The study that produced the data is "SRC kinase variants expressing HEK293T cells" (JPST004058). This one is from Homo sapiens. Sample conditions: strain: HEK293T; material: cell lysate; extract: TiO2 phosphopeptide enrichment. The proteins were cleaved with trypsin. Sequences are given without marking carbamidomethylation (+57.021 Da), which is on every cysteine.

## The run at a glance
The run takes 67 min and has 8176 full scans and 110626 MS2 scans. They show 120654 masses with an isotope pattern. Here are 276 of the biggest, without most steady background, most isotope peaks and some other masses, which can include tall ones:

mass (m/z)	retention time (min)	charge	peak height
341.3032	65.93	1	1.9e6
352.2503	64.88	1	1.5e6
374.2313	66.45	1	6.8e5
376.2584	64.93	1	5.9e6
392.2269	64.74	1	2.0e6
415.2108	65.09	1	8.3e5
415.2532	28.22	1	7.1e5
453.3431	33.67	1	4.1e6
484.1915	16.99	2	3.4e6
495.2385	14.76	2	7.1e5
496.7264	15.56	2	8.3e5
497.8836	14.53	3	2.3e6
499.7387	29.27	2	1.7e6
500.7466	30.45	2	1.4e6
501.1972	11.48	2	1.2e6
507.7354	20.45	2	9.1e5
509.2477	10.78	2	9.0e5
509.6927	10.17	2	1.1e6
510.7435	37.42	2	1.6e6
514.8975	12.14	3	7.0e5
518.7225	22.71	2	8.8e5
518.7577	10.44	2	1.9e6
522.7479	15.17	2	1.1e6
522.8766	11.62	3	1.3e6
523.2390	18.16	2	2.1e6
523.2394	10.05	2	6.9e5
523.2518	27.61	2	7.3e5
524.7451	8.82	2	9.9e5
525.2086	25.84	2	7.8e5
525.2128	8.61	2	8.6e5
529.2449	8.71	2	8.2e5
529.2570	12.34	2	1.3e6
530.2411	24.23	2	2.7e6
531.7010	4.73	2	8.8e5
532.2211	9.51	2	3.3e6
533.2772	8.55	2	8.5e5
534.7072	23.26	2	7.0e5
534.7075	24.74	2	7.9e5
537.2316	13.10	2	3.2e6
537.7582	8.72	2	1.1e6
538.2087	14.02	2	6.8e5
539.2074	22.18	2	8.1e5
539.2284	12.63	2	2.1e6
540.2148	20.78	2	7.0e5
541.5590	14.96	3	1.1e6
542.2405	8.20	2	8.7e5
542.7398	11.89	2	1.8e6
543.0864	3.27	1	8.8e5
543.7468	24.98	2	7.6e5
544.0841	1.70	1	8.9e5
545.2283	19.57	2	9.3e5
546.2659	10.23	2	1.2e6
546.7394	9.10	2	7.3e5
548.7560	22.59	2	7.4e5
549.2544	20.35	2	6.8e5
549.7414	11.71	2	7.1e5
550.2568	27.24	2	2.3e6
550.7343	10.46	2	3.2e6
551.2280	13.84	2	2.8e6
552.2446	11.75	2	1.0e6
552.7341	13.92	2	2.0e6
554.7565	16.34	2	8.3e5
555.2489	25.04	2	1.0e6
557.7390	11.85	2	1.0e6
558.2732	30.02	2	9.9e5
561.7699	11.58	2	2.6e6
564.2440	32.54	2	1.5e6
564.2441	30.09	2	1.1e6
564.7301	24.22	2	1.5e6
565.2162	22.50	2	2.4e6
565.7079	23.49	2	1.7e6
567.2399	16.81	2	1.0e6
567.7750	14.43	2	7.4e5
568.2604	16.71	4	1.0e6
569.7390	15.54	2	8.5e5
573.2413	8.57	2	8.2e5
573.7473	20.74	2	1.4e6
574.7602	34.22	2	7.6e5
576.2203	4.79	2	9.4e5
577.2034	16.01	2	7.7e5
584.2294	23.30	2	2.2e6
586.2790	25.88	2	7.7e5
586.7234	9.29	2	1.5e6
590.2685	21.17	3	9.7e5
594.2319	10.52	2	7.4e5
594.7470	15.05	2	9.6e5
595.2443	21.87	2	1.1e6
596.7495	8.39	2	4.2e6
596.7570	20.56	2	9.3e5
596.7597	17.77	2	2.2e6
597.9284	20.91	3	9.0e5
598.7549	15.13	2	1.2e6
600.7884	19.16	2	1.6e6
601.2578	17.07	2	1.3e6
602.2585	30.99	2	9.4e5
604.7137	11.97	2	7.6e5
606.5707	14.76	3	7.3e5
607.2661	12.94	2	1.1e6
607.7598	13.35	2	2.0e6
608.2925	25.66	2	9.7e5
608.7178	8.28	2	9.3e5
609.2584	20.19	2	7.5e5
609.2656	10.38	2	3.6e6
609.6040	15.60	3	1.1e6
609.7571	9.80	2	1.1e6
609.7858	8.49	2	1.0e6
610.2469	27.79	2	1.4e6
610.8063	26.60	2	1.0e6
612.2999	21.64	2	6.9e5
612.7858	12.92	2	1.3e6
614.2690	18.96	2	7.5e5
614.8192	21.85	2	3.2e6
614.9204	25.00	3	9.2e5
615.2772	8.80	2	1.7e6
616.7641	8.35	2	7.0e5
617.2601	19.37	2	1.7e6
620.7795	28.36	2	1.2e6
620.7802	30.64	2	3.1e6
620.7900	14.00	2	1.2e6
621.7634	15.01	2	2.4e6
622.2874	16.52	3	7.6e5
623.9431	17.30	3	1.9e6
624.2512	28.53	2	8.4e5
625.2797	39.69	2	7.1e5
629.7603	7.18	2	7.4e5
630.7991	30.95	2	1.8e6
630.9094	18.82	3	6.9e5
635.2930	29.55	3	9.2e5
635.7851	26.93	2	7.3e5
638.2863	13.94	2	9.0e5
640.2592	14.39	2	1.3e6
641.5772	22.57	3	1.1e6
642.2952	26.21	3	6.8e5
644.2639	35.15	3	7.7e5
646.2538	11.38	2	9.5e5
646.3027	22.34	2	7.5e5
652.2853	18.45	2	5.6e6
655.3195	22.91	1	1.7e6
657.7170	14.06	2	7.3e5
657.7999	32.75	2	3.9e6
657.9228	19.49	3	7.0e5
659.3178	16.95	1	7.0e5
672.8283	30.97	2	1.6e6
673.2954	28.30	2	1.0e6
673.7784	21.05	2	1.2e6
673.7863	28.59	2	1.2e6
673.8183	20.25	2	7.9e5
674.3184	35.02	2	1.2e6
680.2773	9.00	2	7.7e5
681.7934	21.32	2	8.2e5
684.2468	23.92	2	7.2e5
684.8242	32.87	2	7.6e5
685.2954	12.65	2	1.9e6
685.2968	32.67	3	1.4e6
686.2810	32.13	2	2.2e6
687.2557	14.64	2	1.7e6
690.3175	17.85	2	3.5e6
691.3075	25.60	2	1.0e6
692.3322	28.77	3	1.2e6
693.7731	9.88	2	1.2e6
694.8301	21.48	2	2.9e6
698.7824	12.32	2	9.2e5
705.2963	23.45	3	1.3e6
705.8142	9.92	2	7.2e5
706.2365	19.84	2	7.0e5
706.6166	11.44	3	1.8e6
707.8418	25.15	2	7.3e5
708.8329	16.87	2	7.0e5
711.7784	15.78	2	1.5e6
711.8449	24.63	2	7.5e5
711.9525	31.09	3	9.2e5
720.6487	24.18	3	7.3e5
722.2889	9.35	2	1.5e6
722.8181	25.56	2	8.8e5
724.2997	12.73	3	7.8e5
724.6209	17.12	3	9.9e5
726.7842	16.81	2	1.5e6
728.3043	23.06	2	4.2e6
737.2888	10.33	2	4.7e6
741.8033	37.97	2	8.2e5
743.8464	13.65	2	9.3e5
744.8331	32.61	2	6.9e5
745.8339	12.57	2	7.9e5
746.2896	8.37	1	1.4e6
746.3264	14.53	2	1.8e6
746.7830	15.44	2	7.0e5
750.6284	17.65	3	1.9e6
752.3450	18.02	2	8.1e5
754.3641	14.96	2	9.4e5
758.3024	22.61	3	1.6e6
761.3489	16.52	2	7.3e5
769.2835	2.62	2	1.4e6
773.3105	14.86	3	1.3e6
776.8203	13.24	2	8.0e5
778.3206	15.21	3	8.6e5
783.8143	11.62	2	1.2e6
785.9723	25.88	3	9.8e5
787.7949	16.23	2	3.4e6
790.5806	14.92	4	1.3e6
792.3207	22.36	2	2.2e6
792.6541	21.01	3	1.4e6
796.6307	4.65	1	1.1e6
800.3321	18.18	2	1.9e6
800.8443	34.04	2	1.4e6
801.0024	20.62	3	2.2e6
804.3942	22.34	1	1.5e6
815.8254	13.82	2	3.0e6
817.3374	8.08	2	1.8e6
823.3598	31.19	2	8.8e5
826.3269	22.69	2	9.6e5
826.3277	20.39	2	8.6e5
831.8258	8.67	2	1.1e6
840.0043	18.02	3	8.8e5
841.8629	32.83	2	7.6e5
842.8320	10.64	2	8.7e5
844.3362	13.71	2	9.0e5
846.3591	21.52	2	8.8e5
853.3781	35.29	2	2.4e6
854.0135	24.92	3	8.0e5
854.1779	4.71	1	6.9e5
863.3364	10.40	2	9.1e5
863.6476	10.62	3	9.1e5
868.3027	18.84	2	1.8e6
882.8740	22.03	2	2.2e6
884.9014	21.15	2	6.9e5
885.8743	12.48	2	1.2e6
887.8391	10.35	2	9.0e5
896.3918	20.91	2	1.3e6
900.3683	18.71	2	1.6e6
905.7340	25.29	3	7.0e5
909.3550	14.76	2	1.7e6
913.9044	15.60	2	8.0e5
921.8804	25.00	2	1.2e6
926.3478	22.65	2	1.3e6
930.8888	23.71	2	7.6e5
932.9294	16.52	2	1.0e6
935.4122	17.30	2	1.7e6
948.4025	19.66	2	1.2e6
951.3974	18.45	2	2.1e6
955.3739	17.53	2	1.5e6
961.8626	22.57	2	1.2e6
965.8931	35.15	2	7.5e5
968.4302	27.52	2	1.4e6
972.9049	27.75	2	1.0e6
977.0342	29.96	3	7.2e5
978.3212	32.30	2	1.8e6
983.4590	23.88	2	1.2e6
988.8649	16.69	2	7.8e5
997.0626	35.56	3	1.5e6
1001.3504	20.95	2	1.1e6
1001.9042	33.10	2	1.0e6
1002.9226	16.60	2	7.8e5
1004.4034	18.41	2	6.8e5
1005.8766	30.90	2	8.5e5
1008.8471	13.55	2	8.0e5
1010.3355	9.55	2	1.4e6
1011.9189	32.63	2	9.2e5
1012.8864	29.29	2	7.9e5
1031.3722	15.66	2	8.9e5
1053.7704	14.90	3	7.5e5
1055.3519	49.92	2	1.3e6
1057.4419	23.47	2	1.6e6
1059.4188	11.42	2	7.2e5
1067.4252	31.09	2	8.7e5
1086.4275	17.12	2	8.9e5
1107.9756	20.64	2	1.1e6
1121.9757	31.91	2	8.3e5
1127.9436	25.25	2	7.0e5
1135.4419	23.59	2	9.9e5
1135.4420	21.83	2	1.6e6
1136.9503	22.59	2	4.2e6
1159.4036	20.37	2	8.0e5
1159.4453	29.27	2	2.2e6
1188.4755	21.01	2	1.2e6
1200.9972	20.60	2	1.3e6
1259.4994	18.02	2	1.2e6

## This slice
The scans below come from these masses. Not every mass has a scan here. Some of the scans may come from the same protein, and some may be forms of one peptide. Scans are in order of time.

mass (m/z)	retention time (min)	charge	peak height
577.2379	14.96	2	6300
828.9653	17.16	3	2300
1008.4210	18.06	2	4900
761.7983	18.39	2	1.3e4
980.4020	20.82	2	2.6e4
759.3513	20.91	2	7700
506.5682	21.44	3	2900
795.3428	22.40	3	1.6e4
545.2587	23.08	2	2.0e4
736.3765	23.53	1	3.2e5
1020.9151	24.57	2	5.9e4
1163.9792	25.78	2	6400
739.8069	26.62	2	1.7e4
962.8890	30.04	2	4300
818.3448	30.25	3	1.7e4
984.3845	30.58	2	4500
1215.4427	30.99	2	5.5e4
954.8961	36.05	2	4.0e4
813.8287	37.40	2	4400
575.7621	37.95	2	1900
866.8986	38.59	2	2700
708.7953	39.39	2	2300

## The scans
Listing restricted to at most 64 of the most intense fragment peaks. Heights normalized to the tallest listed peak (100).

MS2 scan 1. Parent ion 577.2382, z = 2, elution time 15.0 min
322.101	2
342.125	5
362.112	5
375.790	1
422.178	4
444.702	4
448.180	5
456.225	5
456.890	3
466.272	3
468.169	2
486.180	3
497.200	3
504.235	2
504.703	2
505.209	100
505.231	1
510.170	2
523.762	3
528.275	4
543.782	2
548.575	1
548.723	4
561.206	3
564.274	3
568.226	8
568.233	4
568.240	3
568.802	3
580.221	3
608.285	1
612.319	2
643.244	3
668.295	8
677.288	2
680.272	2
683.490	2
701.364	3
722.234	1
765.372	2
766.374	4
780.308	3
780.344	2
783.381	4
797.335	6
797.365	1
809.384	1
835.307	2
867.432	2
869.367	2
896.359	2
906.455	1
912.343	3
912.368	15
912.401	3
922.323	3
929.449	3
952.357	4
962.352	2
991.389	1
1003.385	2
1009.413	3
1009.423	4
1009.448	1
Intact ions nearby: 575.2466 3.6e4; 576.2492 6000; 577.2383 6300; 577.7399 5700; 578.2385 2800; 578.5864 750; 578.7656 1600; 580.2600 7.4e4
Peptide candidates:
1. GSPDEY(+79.97)HLR (prob. 0.99)
Source protein: E3 ubiquitin-protein ligase RNF168 (RNF168, Q8IYW5)
Matched peaks: 505.209 [y7 2+]; 912.368 [y6]; 668.295 [y4]; 797.335 [y5]; 568.233 [parent-H2O 2+]; 548.723 [y8 2+]; 1009.413 [y7]; 780.308 [y5-NH3]; 486.180 [b5]; 468.169 [b5-H2O]; 835.307 [internal PDEY(+79.97)HL]; 991.389 [y7-H2O]

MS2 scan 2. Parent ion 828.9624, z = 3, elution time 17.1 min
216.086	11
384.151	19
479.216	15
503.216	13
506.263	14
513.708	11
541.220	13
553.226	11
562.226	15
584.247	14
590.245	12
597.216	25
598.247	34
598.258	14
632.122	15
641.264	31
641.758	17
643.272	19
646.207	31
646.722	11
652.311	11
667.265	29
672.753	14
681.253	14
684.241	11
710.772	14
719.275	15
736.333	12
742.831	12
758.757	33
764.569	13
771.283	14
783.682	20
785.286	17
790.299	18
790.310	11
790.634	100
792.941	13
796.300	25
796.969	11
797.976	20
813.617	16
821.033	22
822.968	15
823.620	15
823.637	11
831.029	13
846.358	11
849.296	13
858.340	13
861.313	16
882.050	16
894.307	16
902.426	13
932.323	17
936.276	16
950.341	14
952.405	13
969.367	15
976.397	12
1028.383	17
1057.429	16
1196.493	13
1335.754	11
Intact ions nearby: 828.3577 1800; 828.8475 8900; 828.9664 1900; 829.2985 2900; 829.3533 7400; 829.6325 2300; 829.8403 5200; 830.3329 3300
Peptide candidates:
1. DGDHVCSPTGPASS(+79.97)SGEDDDEDR (prob. 0.40)
2. DGDHVCSPTGPASSS(+79.97)GEDDDEDR (prob. 0.35)
3. DGDHVCSPTGPAS(+79.97)SSGEDDDEDR (prob. 0.10)
Source protein: Phospholipase DDHD1 (DDHD1, Q8NEL9)
Matched peaks, assuming the first: 758.757 [y14 2+]; 641.264 [b13 2+]; 646.207 [y11 2+]; 597.216 [y11-H3PO4 2+]; 796.300 [parent-H3PO4 3+]; 932.323 [y8-H2O]; 861.313 [b17 2+]; 562.226 [b11 2+]; 719.275 [b15-H3PO4 2+]; 969.367 [b9]; 822.968 [parent-H2O 3+]; 681.253 [y13-H3PO4 2+]; 771.283 [b7]; 950.341 [y8]; 849.296 [y16-NH3 2+]; 553.226 [b11-H2O 2+]; 684.241 [b6]; 513.708 [b10 2+]

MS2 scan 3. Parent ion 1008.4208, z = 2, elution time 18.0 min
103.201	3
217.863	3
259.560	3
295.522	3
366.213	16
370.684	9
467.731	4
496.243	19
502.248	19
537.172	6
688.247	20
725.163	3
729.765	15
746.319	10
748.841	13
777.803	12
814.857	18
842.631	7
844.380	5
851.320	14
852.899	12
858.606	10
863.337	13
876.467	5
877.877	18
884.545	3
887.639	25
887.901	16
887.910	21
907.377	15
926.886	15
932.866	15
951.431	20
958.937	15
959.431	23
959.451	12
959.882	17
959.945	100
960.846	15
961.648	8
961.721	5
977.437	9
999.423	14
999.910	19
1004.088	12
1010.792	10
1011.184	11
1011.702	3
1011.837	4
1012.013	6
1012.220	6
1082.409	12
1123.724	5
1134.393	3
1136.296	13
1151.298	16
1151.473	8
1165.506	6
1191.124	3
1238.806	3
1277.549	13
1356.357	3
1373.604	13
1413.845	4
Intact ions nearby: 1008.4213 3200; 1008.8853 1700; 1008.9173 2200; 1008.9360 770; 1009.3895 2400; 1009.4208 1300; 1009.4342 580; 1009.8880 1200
Peptide candidates:
1. GSS(+79.97)QPNLSTSHSEQEYGK (prob. 0.70)
2. GS(+79.97)SQPNLSTSHSEQEYGK (prob. 0.15)
Source protein: Isoform 2 of Epsin-2 (EPN2, O95208-2) (or a close relative)
Matched peaks, assuming the first: 959.431 [parent-H3PO4 2+]; 496.243 [y4]; 999.910 [parent-NH3 2+]; 999.423 [parent-H2O 2+]; 852.899 [y15 2+]; 977.437 [y8]; 537.172 [b5]; 1165.506 [y10]; 844.380 [y15-NH3 2+]

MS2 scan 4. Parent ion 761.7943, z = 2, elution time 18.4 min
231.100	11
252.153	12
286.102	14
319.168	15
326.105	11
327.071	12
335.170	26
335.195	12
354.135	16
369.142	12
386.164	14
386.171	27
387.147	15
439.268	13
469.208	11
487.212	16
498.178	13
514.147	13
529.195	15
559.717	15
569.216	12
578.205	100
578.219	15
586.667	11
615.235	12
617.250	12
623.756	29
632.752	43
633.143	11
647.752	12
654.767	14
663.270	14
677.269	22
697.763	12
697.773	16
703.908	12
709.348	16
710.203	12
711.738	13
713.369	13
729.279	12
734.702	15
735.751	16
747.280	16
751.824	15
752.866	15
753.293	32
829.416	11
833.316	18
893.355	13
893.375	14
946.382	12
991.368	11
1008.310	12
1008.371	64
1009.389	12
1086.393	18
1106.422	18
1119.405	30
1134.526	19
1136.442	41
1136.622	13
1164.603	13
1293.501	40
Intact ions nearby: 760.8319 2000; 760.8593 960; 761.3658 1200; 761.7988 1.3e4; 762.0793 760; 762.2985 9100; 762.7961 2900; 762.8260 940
Peptide candidates:
1. EEQQDDTVY(+79.97)MGK (prob. 0.99)
Source protein: Dynactin subunit 1 (DCTN1, Q14203)
Matched peaks: 578.205 [y4]; 1008.371 [y8]; 632.752 [y10 2+]; 1136.442 [y9]; 753.293 [parent-NH3 2+]; 1119.405 [y9-NH3]; 623.756 [y10-H2O 2+]; 335.170 [y3]; 677.269 [y5]; 387.147 [b3]; 559.717 [y9-H2O 2+]; 386.164 [internal EQQ]; 498.178 [b4-NH3]; 893.355 [y7]; 369.142 [b3-H2O]; 991.368 [y8-NH3]; 231.100 [a2]

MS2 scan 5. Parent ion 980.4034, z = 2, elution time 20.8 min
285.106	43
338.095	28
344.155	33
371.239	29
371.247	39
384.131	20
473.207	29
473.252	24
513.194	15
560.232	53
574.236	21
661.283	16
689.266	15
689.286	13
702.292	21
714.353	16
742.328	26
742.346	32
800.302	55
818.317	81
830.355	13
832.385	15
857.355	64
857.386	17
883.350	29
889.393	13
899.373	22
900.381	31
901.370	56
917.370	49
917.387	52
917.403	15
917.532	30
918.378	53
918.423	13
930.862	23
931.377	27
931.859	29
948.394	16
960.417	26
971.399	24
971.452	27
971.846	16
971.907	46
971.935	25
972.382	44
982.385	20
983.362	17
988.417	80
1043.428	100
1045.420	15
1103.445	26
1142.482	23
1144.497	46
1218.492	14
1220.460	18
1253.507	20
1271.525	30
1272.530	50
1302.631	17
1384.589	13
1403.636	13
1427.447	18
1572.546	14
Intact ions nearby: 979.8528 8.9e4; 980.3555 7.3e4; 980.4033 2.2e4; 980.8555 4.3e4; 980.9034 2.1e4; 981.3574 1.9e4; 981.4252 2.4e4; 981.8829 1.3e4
Peptide candidates:
1. ASGQESEEVADDY(+79.97)QPVR (prob. 0.99)
Source protein: E3 ubiquitin-protein ligase RNF168 (RNF168, Q8IYW5)
Matched peaks: 1043.428 [y8]; 818.317 [b8]; 988.417 [b10]; 857.355 [y6]; 901.370 [y15 2+]; 800.302 [b8-H2O]; 560.232 [b6]; 917.387 [b9]; 971.907 [parent-NH3 2+]; 972.382 [y7]; 344.155 [b4]; 1271.525 [y10]; 371.239 [y3]; 473.207 [b5]; 742.328 [y5]; 1103.445 [b11]; 971.399 [parent-H2O 2+]; 1142.482 [y9]; 899.373 [b9-H2O]; 1253.507 [y10-H2O]; 661.283 [a7]; 689.266 [b7]; 1572.546 [b14-NH3]; 1218.492 [b12]; 889.393 [a9]

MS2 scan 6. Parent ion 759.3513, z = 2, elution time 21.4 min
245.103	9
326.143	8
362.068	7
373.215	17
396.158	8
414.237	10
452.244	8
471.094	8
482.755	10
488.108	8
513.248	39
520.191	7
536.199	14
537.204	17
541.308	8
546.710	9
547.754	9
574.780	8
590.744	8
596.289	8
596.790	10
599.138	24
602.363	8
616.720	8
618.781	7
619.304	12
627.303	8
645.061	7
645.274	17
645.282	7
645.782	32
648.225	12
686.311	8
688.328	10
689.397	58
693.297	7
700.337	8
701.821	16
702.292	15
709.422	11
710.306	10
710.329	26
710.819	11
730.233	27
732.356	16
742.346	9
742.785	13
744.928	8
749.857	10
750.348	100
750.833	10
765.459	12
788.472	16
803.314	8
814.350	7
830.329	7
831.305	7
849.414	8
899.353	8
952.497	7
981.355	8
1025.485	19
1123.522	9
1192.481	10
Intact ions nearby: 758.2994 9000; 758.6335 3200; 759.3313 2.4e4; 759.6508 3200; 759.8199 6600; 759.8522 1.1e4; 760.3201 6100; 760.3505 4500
Peptide candidates:
1. EDY(+79.97)ELVSTKPTR (prob. 0.90)
Source protein: Receptor-interacting serine/threonine-protein kinase 2 (RIPK2, O43353)
Matched peaks: 750.348 [parent-H2O 2+]; 689.397 [y6]; 730.233 [b5]; 599.138 [b4-H2O]; 373.215 [y3]; 788.472 [y7]; 750.833 [parent-NH3 2+]; 414.237 [internal STKP]; 602.363 [y5]; 686.311 [y11-NH3 2+]; 488.108 [b3]

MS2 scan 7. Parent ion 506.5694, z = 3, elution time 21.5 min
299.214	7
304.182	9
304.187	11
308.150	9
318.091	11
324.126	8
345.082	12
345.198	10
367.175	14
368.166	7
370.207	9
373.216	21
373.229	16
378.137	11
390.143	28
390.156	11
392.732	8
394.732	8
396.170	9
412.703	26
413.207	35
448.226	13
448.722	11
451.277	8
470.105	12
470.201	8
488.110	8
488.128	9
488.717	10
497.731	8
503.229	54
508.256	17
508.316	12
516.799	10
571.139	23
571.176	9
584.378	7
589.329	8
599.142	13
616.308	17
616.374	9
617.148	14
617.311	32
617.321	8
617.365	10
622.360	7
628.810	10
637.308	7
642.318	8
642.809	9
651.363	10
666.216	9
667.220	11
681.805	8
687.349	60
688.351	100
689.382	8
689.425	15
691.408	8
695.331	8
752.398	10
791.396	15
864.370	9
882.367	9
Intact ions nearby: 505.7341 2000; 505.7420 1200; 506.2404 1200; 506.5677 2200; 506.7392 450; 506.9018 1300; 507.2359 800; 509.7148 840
The same neutral mass as scan 6, at another charge and at about the same time. Recurring here: that scan's b3, y3 and y6.
Peptide candidates:
1. EDY(+79.97)ELVSTKPTR (prob. 0.90)
Source protein: Receptor-interacting serine/threonine-protein kinase 2 (RIPK2, O43353)
Matched peaks: 373.216 [y3]; 617.148 [b4]; 599.142 [b4-H2O]; 345.198 [y6 2+]; 394.732 [y7 2+]; 451.277 [y8 2+]; 488.110 [b3]; 689.382 [y6]; 637.308 [y10 2+]

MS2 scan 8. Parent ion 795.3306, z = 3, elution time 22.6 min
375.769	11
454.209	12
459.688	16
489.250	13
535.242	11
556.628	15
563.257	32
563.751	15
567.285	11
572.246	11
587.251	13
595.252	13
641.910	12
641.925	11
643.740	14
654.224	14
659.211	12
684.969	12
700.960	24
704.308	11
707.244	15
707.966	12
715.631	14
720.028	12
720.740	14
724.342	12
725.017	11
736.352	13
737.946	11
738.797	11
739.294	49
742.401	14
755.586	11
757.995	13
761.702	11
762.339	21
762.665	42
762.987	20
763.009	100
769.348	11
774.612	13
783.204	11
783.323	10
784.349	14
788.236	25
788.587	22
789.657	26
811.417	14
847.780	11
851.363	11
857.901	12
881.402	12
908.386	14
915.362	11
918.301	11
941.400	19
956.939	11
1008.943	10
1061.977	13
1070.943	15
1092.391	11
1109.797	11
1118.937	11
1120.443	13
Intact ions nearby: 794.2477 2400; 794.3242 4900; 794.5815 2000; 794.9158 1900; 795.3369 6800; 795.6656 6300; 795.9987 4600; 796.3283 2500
Peptide candidates:
1. APDSTLRS(+79.97)PSS(+79.97)PIHEEDEEK (prob. 0.65)
2. APDSTLRS(+79.97)PS(+79.97)SPIHEEDEEK (prob. 0.10)
3. APDS(+79.97)TLRSPSS(+79.97)PIHEEDEEK (prob. 0.05)
Source protein: E3 ubiquitin-protein ligase MGRN1 (MGRN1, O60291)
Matched peaks, assuming the first: 739.294 [y18 3+]; 762.665 [parent-H3PO4 3+]; 563.257 [y9 2+]; 789.657 [parent-NH3 3+]; 700.960 [y17 3+]; 941.400 [b17-H3PO4 2+]; 908.386 [b8]; 567.285 [b6-H2O]; 738.797 [y12 2+]; 915.362 [y7]; 851.363 [y14-H3PO4 2+]

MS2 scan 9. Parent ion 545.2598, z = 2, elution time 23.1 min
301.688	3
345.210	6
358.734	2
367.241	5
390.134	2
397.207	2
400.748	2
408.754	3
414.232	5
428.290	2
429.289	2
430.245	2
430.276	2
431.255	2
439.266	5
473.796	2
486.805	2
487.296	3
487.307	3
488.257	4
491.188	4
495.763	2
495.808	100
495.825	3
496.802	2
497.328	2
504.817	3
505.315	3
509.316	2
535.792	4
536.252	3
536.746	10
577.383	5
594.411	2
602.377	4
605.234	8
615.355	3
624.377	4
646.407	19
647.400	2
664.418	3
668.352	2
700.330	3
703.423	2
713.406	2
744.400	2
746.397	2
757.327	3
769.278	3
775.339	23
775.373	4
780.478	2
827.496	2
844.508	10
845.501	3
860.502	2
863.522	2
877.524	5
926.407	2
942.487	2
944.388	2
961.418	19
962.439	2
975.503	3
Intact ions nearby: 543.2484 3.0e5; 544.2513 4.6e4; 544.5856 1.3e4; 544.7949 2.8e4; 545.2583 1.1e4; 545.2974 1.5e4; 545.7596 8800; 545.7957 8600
Peptide candidates:
1. KWGINTY(+79.97)K (prob. 0.95)
Source protein: Arfaptin-2 (ARFIP2, P53365)
Matched peaks: 775.339 [y6]; 961.418 [y7]; 536.746 [parent-NH3 2+]; 605.234 [y4]; 491.188 [y3]; 757.327 [y6-H2O]; 536.252 [parent-H2O 2+]; 944.388 [y7-NH3]

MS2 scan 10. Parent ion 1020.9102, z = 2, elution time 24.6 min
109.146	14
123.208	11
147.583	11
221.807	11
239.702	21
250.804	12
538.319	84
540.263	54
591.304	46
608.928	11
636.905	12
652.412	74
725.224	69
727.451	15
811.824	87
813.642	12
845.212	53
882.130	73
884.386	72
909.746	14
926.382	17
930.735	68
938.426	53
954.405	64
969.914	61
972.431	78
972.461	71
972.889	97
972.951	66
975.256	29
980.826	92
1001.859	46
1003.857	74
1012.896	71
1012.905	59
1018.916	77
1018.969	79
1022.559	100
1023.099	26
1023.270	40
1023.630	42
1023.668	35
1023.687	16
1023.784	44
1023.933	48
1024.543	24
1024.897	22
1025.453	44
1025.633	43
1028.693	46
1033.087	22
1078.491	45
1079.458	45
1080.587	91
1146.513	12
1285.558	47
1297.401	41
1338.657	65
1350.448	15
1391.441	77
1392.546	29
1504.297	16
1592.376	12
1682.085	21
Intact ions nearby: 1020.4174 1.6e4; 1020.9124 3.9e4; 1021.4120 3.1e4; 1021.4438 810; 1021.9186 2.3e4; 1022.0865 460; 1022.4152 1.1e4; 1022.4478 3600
Peptide candidates: no reliable match

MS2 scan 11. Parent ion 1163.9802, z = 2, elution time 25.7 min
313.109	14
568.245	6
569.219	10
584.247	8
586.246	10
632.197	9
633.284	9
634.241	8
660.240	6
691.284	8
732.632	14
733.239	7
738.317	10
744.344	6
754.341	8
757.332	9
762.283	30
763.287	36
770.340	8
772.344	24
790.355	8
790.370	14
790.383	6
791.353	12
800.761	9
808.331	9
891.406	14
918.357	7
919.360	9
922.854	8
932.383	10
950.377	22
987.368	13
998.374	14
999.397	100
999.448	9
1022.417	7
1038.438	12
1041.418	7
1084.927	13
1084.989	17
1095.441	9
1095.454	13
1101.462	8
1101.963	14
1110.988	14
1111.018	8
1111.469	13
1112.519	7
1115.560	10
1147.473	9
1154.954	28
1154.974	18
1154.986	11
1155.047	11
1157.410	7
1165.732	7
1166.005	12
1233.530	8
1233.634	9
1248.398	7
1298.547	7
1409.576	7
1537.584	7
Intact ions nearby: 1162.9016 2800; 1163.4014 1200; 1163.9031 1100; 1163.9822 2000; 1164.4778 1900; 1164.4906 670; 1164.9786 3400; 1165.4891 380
Peptide candidates:
1. ASQSETSVCSGSLDGVEY(+79.97)SQR (prob. 0.80)
2. ASQSETSVCSGSLDGVEYS(+79.97)QR (prob. 0.10)
Source protein: TATA box-binding protein-associated factor RNA polymerase I subunit B (TAF1B, Q53T94)
Matched peaks, assuming the first: 762.283 [y5]; 772.344 [b8-H2O]; 950.377 [b9]; 1154.974 [parent-H2O 2+]; 1084.927 [y19 2+]; 586.246 [b6-H2O]; 932.383 [b9-H2O]; 790.355 [b8]; 691.284 [b7]; 1233.530 [y10]; 1409.576 [b14]; 918.357 [y7]; 1537.584 [y13]

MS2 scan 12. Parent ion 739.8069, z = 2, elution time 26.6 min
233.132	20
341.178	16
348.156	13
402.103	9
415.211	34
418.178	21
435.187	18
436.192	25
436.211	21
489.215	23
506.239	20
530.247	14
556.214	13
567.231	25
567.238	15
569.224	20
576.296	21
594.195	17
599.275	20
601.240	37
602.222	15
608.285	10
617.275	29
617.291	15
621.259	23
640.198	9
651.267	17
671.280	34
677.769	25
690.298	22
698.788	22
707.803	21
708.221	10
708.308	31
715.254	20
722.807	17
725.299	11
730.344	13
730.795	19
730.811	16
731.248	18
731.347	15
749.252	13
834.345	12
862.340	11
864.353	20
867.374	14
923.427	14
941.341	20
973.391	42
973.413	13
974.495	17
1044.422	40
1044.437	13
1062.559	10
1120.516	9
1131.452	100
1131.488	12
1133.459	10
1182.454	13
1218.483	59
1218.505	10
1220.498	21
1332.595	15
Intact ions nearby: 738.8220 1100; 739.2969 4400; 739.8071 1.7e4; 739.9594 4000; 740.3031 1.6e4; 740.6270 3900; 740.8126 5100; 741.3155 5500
Peptide candidates:
1. M(+15.99)LSSAY(+79.97)ISDHMK (prob. 0.99)
Source protein: Myc-associated zinc finger protein (MAZ, P56270)
Matched peaks: 1131.452 [y9]; 1218.483 [y10]; 973.391 [y7]; 1044.422 [y8]; 601.240 [b10 2+]; 415.211 [y3]; 708.308 [parent-CH4SO 2+ isotope]; 617.275 [y5]; 707.803 [parent-CH4SO 2+]; 233.132 [a2]; 730.795 [parent-H2O 2+]; 435.187 [b4]; 731.248 [b6-H2O]; 530.247 [y4]; 348.156 [b3]; 730.344 [y6]; 749.252 [b6]; 834.345 [a7]; 862.340 [b7]; 402.103 [internal SAY(+79.97)]

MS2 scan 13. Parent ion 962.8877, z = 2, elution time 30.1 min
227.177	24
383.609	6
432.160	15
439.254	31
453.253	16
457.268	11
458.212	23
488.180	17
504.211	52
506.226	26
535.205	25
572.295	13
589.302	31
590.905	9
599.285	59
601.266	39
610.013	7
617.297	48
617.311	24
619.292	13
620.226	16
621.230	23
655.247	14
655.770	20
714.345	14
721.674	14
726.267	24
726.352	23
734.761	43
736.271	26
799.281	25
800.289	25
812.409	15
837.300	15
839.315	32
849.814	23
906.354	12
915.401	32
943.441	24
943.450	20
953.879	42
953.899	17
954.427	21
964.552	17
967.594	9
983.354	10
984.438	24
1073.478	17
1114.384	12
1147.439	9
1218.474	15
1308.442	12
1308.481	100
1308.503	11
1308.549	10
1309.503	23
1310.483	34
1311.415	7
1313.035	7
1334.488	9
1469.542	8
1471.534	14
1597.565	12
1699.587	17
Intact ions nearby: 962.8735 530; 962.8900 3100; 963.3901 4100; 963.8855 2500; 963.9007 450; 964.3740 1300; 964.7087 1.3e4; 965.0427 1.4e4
Peptide candidates:
1. LLTECPPMM(+15.99)DTEY(+79.97)TK (prob. 0.80)
2. LLTECPPM(+15.99)MDTEY(+79.97)TK (prob. 0.10)
Source protein: Exportin-2 (CSE1L, P55060)
Matched peaks, assuming the first: 1308.481 [y10]; 599.285 [b5-H2O]; 504.211 [internal LTEC]; 617.297 [b5]; 734.761 [y11 2+]; 953.879 [parent-H2O 2+]; 589.302 [a5]; 439.254 [b4-H2O]; 799.281 [y12 2+]; 227.177 [b2]; 849.814 [y13 2+]; 488.180 [internal TECP]; 620.226 [y4]; 714.345 [b6]; 906.354 [y14 2+]; 1114.384 [y8]; 1597.565 [y12]; 457.268 [b4]; 983.354 [y7]; 1147.439 [y9-CH4SO]

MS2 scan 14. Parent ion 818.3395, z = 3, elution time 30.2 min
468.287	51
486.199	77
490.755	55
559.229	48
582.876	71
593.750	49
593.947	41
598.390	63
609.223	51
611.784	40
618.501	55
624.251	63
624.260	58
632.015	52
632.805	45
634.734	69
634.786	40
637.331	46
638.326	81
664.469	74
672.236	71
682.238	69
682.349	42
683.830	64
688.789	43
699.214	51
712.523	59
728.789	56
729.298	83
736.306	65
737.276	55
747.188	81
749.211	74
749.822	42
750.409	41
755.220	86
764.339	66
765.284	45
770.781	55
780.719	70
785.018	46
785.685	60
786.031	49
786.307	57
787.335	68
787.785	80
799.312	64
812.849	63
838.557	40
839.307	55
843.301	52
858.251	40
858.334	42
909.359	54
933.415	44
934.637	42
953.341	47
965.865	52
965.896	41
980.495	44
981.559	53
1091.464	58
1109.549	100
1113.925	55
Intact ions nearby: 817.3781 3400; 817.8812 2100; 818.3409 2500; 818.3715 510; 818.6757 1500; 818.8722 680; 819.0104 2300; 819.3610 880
Peptide candidates:
1. KVS(+79.97)PESS(+79.97)PDQEETEINFTQK (prob. 0.45)
2. KVSPES(+79.97)S(+79.97)PDQEETEINFTQK (prob. 0.25)
3. KVS(+79.97)PES(+79.97)SPDQEETEINFTQK (prob. 0.15)
Source protein: E3 ubiquitin-protein ligase RNF168 (RNF168, Q8IYW5)
Matched peaks, assuming the first: 1109.549 [y9]; 787.785 [b13 2+]; 683.830 [y11 2+]; 785.685 [parent-H3PO4 3+]; 737.276 [b12 2+]; 490.755 [y8 2+]; 843.301 [b14-H2O 2+]; 965.865 [b16 2+]; 559.229 [b10-H3PO4 2+]; 637.331 [y5]; 980.495 [y8]; 750.409 [y6]

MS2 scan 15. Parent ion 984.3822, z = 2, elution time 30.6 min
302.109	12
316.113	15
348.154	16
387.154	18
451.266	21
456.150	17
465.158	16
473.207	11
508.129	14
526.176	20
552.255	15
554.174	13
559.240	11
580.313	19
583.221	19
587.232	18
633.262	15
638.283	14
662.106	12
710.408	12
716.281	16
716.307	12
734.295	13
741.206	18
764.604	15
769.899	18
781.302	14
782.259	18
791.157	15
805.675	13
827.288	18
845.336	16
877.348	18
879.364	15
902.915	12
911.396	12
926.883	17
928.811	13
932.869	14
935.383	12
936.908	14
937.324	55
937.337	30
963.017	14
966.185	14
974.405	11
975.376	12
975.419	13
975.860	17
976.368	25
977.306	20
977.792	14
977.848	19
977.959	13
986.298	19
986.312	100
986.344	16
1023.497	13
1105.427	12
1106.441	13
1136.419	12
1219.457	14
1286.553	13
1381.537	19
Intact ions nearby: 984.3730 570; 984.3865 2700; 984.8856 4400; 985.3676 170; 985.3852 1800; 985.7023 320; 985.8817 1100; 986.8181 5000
Peptide candidates:
1. AADEEAFEDNS(+79.97)EEYIR (prob. 0.85)
Source protein: Exportin-2 (CSE1L, P55060)
Matched peaks: 976.368 [parent-NH3 2+ isotope]; 451.266 [y3]; 580.313 [y4]; 1381.537 [y10]; 587.232 [b6]; 387.154 [b4]; 975.860 [parent-NH3 2+]; 845.336 [b8-H2O]; 716.281 [b7-H2O]; 734.295 [b7]; 1105.427 [y8]; 935.383 [parent-H3PO4 2+]; 975.376 [parent-H2O 2+]; 559.240 [a6]

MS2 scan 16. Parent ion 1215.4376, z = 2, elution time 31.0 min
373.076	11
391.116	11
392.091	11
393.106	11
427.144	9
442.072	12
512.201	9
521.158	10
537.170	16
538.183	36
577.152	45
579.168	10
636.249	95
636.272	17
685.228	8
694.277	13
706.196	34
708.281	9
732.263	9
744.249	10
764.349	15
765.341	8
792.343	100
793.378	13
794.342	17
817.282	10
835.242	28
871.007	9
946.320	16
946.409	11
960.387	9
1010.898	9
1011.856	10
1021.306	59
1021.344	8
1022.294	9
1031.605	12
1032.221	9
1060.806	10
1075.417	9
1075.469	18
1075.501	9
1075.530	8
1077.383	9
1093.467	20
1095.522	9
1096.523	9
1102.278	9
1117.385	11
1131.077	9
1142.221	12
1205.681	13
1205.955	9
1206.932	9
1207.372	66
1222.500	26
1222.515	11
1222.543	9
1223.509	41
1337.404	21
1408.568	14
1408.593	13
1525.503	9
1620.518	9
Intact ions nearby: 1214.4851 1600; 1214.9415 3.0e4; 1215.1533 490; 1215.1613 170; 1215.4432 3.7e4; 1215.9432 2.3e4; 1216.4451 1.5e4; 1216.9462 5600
Peptide candidates:
1. DYEEVGVDSVEGEGEEEGEEY(+79.97) at M+1 (prob. 0.90)
Source protein: Tubulin alpha-1A chain (TUBA1A, Q71U36) (or a close relative)
Matched peaks: 792.343 [b7]; 636.249 [b5]; 1207.372 [y10]; 1021.306 [y8]; 577.152 [y4]; 1223.509 [b11 isotope]; 706.196 [y5]; 835.242 [y6]; 1093.467 [b10]; 1075.469 [b10-H2O]; 764.349 [a7]; 1408.568 [b13]; 373.076 [y2-H2O]; 1222.515 [b11]

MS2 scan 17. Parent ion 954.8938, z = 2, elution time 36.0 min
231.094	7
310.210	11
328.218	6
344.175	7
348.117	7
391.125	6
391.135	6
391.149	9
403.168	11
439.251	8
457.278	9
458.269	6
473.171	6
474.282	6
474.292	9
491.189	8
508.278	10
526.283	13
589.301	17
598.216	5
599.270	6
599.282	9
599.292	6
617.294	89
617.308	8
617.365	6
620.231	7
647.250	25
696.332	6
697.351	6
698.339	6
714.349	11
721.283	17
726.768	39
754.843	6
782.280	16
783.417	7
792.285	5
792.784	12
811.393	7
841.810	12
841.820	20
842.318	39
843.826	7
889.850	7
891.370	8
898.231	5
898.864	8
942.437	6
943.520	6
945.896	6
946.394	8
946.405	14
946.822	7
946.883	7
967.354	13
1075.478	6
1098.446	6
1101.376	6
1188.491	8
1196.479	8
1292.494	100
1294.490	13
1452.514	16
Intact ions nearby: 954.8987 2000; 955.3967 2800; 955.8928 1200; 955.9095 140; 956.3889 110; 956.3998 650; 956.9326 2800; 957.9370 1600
Peptide candidates:
1. LLTECPPMMDTEY(+79.97)TK (prob. 0.99)
Source protein: Exportin-2 (CSE1L, P55060)
Matched peaks: 1292.494 [y10]; 617.294 [b5]; 726.768 [y11 2+]; 721.283 [y5]; 589.301 [a5]; 782.280 [y12-H2O 2+]; 1452.514 [y11]; 967.354 [y7]; 841.810 [y13 2+]; 310.210 [b3-H2O]; 714.349 [b6]; 599.282 [b5-H2O]; 439.251 [b4-H2O]; 1188.491 [b10]; 946.394 [parent-NH3 2+]; 491.189 [y3]; 620.231 [y4]; 889.850 [y14-NH3 2+]; 811.393 [b7]; 696.332 [b6-H2O]; 945.896 [parent-H2O 2+]; 473.171 [y3-H2O]; 328.218 [b3]; 391.125 [internal TEC]; 942.437 [b8]; 598.216 [y9 2+]

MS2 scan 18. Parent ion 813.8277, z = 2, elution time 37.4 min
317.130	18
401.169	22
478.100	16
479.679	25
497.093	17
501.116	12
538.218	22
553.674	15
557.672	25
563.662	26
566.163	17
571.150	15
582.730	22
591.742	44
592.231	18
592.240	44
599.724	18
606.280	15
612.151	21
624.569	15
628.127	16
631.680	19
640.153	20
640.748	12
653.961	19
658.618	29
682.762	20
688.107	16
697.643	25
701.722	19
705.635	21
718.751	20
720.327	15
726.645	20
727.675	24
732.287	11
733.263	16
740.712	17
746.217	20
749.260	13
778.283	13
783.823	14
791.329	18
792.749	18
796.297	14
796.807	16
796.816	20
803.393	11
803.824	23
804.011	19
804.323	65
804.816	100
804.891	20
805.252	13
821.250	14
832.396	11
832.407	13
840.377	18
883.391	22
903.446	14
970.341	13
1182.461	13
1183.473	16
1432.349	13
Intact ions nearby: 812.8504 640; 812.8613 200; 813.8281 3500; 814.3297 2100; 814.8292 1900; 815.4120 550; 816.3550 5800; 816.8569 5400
Peptide candidates: unassigned

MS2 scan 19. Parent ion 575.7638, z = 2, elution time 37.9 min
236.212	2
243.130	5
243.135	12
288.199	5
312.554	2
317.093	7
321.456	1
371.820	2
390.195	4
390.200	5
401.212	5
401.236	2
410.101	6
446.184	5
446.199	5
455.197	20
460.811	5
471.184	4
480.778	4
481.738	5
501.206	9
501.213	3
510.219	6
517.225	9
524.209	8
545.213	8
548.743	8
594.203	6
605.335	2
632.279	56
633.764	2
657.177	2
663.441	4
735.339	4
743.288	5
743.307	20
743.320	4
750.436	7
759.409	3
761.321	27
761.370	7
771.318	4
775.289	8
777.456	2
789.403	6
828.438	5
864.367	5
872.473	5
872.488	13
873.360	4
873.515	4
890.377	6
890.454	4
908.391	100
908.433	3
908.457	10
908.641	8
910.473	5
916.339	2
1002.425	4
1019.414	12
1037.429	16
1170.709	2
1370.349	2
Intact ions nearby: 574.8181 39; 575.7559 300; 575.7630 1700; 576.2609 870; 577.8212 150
Peptide candidates:
1. LEFETY(+79.97)LR (prob. 0.99)
Source protein: DNA repair protein complementing XP-C cells (XPC, Q01831)
Matched peaks: 908.391 [y6]; 632.279 [y4]; 761.321 [y5]; 743.307 [y5-H2O]; 1037.429 [y7]; 243.135 [b2]; 1019.414 [y7-H2O]; 890.377 [y6-H2O]; 510.219 [y7-H2O 2+]; 288.199 [y2]; 446.184 [y6-NH3 2+]; 390.200 [b3]

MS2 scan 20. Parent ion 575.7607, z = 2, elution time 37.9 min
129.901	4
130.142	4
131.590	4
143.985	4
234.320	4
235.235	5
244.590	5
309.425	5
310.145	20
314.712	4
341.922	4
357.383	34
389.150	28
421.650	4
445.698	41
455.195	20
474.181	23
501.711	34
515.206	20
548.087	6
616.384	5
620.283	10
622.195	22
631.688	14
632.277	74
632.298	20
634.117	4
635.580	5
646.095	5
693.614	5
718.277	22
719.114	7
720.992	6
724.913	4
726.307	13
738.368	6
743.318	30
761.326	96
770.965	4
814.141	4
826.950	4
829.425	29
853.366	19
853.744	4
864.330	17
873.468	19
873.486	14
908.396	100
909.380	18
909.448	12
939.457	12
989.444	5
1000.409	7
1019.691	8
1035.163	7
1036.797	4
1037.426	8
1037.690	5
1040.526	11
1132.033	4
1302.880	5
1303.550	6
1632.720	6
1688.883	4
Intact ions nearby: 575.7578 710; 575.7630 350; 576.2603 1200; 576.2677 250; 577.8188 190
Same precursor as scan 19 and at about the same time. The peaks in common include scan 19's y4, y5, y6 and y7.
Peptide candidates:
1. LEFETY(+79.97)LR (prob. 0.98)
Source protein: DNA repair protein complementing XP-C cells (XPC, Q01831)
Matched peaks: 908.396 [y6]; 761.326 [y5]; 632.277 [y4]; 445.698 [y6-H2O 2+]; 743.318 [y5-H2O]; 620.283 [b5]; 1037.426 [y7]

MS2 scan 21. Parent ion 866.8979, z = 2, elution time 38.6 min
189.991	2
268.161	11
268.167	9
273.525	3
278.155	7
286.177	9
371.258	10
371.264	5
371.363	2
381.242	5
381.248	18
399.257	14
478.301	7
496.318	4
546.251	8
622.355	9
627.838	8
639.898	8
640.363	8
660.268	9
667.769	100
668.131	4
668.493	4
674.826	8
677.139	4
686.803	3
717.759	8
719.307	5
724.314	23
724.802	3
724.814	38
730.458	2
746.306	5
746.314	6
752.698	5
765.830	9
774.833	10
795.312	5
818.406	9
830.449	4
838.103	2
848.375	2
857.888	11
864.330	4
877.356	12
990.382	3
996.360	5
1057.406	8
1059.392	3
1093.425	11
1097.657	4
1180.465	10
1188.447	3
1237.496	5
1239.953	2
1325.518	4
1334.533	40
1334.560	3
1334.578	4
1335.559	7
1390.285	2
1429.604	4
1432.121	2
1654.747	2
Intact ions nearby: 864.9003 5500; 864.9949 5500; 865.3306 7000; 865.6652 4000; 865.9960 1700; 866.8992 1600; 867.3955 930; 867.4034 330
Peptide candidates:
1. ALTLPGSSENEY(+79.97)IMK (prob. 0.99)
Source protein: Exportin-2 (CSE1L, P55060)
Matched peaks: 667.769 [y11 2+]; 1334.533 [y11]; 724.814 [y12 2+ isotope]; 724.314 [y12 2+]; 381.248 [b4-H2O]; 399.257 [b4]; 877.356 [y6]; 857.888 [parent-H2O 2+]; 1093.425 [y8]; 774.833 [y13 2+]; 1180.465 [y9]; 286.177 [b3]; 622.355 [b7-H2O]; 268.167 [b3-H2O]; 765.830 [y13-H2O 2+]; 640.363 [b7]; 478.301 [b5-H2O]; 278.155 [y2]; 371.264 [a4]; 1237.496 [y10]; 1429.604 [y12-H2O]; 1325.518 [b12-NH3]; 496.318 [b5]

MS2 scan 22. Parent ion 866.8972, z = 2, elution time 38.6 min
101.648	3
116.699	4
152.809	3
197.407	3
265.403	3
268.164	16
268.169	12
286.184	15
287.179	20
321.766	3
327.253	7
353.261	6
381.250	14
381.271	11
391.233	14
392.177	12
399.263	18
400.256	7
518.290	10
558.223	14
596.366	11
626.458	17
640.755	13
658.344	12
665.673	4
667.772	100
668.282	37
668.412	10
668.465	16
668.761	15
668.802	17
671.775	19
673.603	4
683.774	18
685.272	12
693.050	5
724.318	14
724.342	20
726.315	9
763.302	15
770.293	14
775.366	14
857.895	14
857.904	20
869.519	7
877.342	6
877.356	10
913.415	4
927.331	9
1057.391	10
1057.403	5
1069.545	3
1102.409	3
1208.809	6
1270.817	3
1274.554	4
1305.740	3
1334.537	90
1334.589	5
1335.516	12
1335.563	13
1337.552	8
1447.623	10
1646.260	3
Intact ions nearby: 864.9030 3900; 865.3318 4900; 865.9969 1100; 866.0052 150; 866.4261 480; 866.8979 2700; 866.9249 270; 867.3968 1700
The same precursor as scan 21 and at about the same time. The peaks in common include that scan's b4, y6, y11, y11 2+ and y12 2+.
Peptide candidates:
1. ALTLPGSSENEY(+79.97)IMK (prob. 0.90)
Source protein: Exportin-2 (CSE1L, P55060)
Matched peaks: 667.772 [y11 2+]; 1334.537 [y11]; 399.263 [b4]; 268.164 [b3-H2O]; 763.302 [y5]; 381.250 [b4-H2O]; 391.233 [y3]; 724.318 [y12 2+]; 857.895 [parent-H2O 2+]; 877.356 [y6]; 1447.623 [y12]

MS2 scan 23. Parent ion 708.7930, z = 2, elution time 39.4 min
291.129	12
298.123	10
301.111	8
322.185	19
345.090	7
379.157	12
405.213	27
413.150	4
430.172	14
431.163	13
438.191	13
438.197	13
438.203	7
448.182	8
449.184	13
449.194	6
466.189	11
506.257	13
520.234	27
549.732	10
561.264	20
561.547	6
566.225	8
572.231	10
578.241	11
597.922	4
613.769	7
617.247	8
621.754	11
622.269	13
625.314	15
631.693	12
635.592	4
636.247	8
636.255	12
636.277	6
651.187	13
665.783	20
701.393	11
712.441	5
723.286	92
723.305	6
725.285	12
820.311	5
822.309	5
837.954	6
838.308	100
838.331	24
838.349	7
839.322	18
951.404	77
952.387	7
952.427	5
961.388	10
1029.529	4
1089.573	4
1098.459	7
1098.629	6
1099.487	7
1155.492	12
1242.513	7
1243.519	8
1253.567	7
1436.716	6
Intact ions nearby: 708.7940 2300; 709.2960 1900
Peptide candidates:
1. SSSGFLDSAY(+79.97)FR (prob. 0.99)
Source protein: Phospholipase DDHD1 (DDHD1, Q8NEL9)
Matched peaks: 838.308 [y6]; 723.286 [y5]; 951.404 [y7]; 405.213 [internal SGFL]; 561.264 [b6-H2O]; 322.185 [y2]; 438.197 [a5]; 636.255 [y4]; 379.157 [internal SSGF]; 1155.492 [y9]; 578.241 [y9 2+]; 621.754 [y10 2+]; 466.189 [b5]; 549.732 [y8 2+]; 301.111 [b4-H2O]; 448.182 [b5-H2O]; 1243.519 [y10 isotope]; 1242.513 [y10]; 1098.459 [y8]; 820.311 [y6-H2O]

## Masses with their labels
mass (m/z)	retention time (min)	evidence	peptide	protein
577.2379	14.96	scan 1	GSPDEY(+79.97)HLR	RNF168
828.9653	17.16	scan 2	DGDHVCSPTGPASS(+79.97)SGEDDDEDR (site uncertain)	DDHD1
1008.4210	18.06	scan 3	GSS(+79.97)QPNLSTSHSEQEYGK (site uncertain)	EPN2 (or a close relative)
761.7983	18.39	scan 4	EEQQDDTVY(+79.97)MGK	DCTN1
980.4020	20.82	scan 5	ASGQESEEVADDY(+79.97)QPVR	RNF168
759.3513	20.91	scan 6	EDY(+79.97)ELVSTKPTR	RIPK2
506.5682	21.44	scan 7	EDY(+79.97)ELVSTKPTR	RIPK2
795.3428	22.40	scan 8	APDSTLRS(+79.97)PSS(+79.97)PIHEEDEEK (site uncertain)	MGRN1
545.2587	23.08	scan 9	KWGINTY(+79.97)K	ARFIP2
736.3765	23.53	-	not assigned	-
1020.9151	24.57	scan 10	not assigned	-
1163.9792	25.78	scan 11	ASQSETSVCSGSLDGVEY(+79.97)SQR (site uncertain)	TAF1B
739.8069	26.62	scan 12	M(+15.99)LSSAY(+79.97)ISDHMK	MAZ
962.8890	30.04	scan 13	LLTECPPMM(+15.99)DTEY(+79.97)TK (site uncertain)	CSE1L
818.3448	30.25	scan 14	KVS(+79.97)PESS(+79.97)PDQEETEINFTQK (site uncertain)	RNF168
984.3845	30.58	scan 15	AADEEAFEDNS(+79.97)EEYIR	CSE1L
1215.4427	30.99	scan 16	DYEEVGVDSVEGEGEEEGEEY(+79.97) at M+1	TUBA1A (or a close relative)
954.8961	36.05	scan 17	LLTECPPMMDTEY(+79.97)TK	CSE1L
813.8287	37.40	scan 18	not assigned	-
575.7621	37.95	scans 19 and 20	LEFETY(+79.97)LR	XPC
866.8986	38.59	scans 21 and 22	ALTLPGSSENEY(+79.97)IMK	CSE1L
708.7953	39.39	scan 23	SSSGFLDSAY(+79.97)FR	DDHD1

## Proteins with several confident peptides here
- Scans 1, 5 and 14: 3 peptides of E3 ubiquitin-protein ligase RNF168 (RNF168, Q8IYW5). These scans cover residues 92-108, 409-428 and 469-477 of its 571 residues.
- Scans 2 and 23: 2 peptides of Phospholipase DDHD1 (DDHD1, Q8NEL9). These scans cover residues 211-233 and 804-815 of its 900 residues.
- Scans 13, 15, 17, 21 and 22: 3 peptides of Exportin-2 (CSE1L, P55060). These scans cover residues 356-371, 560-574 and 849-863 of its 971 residues.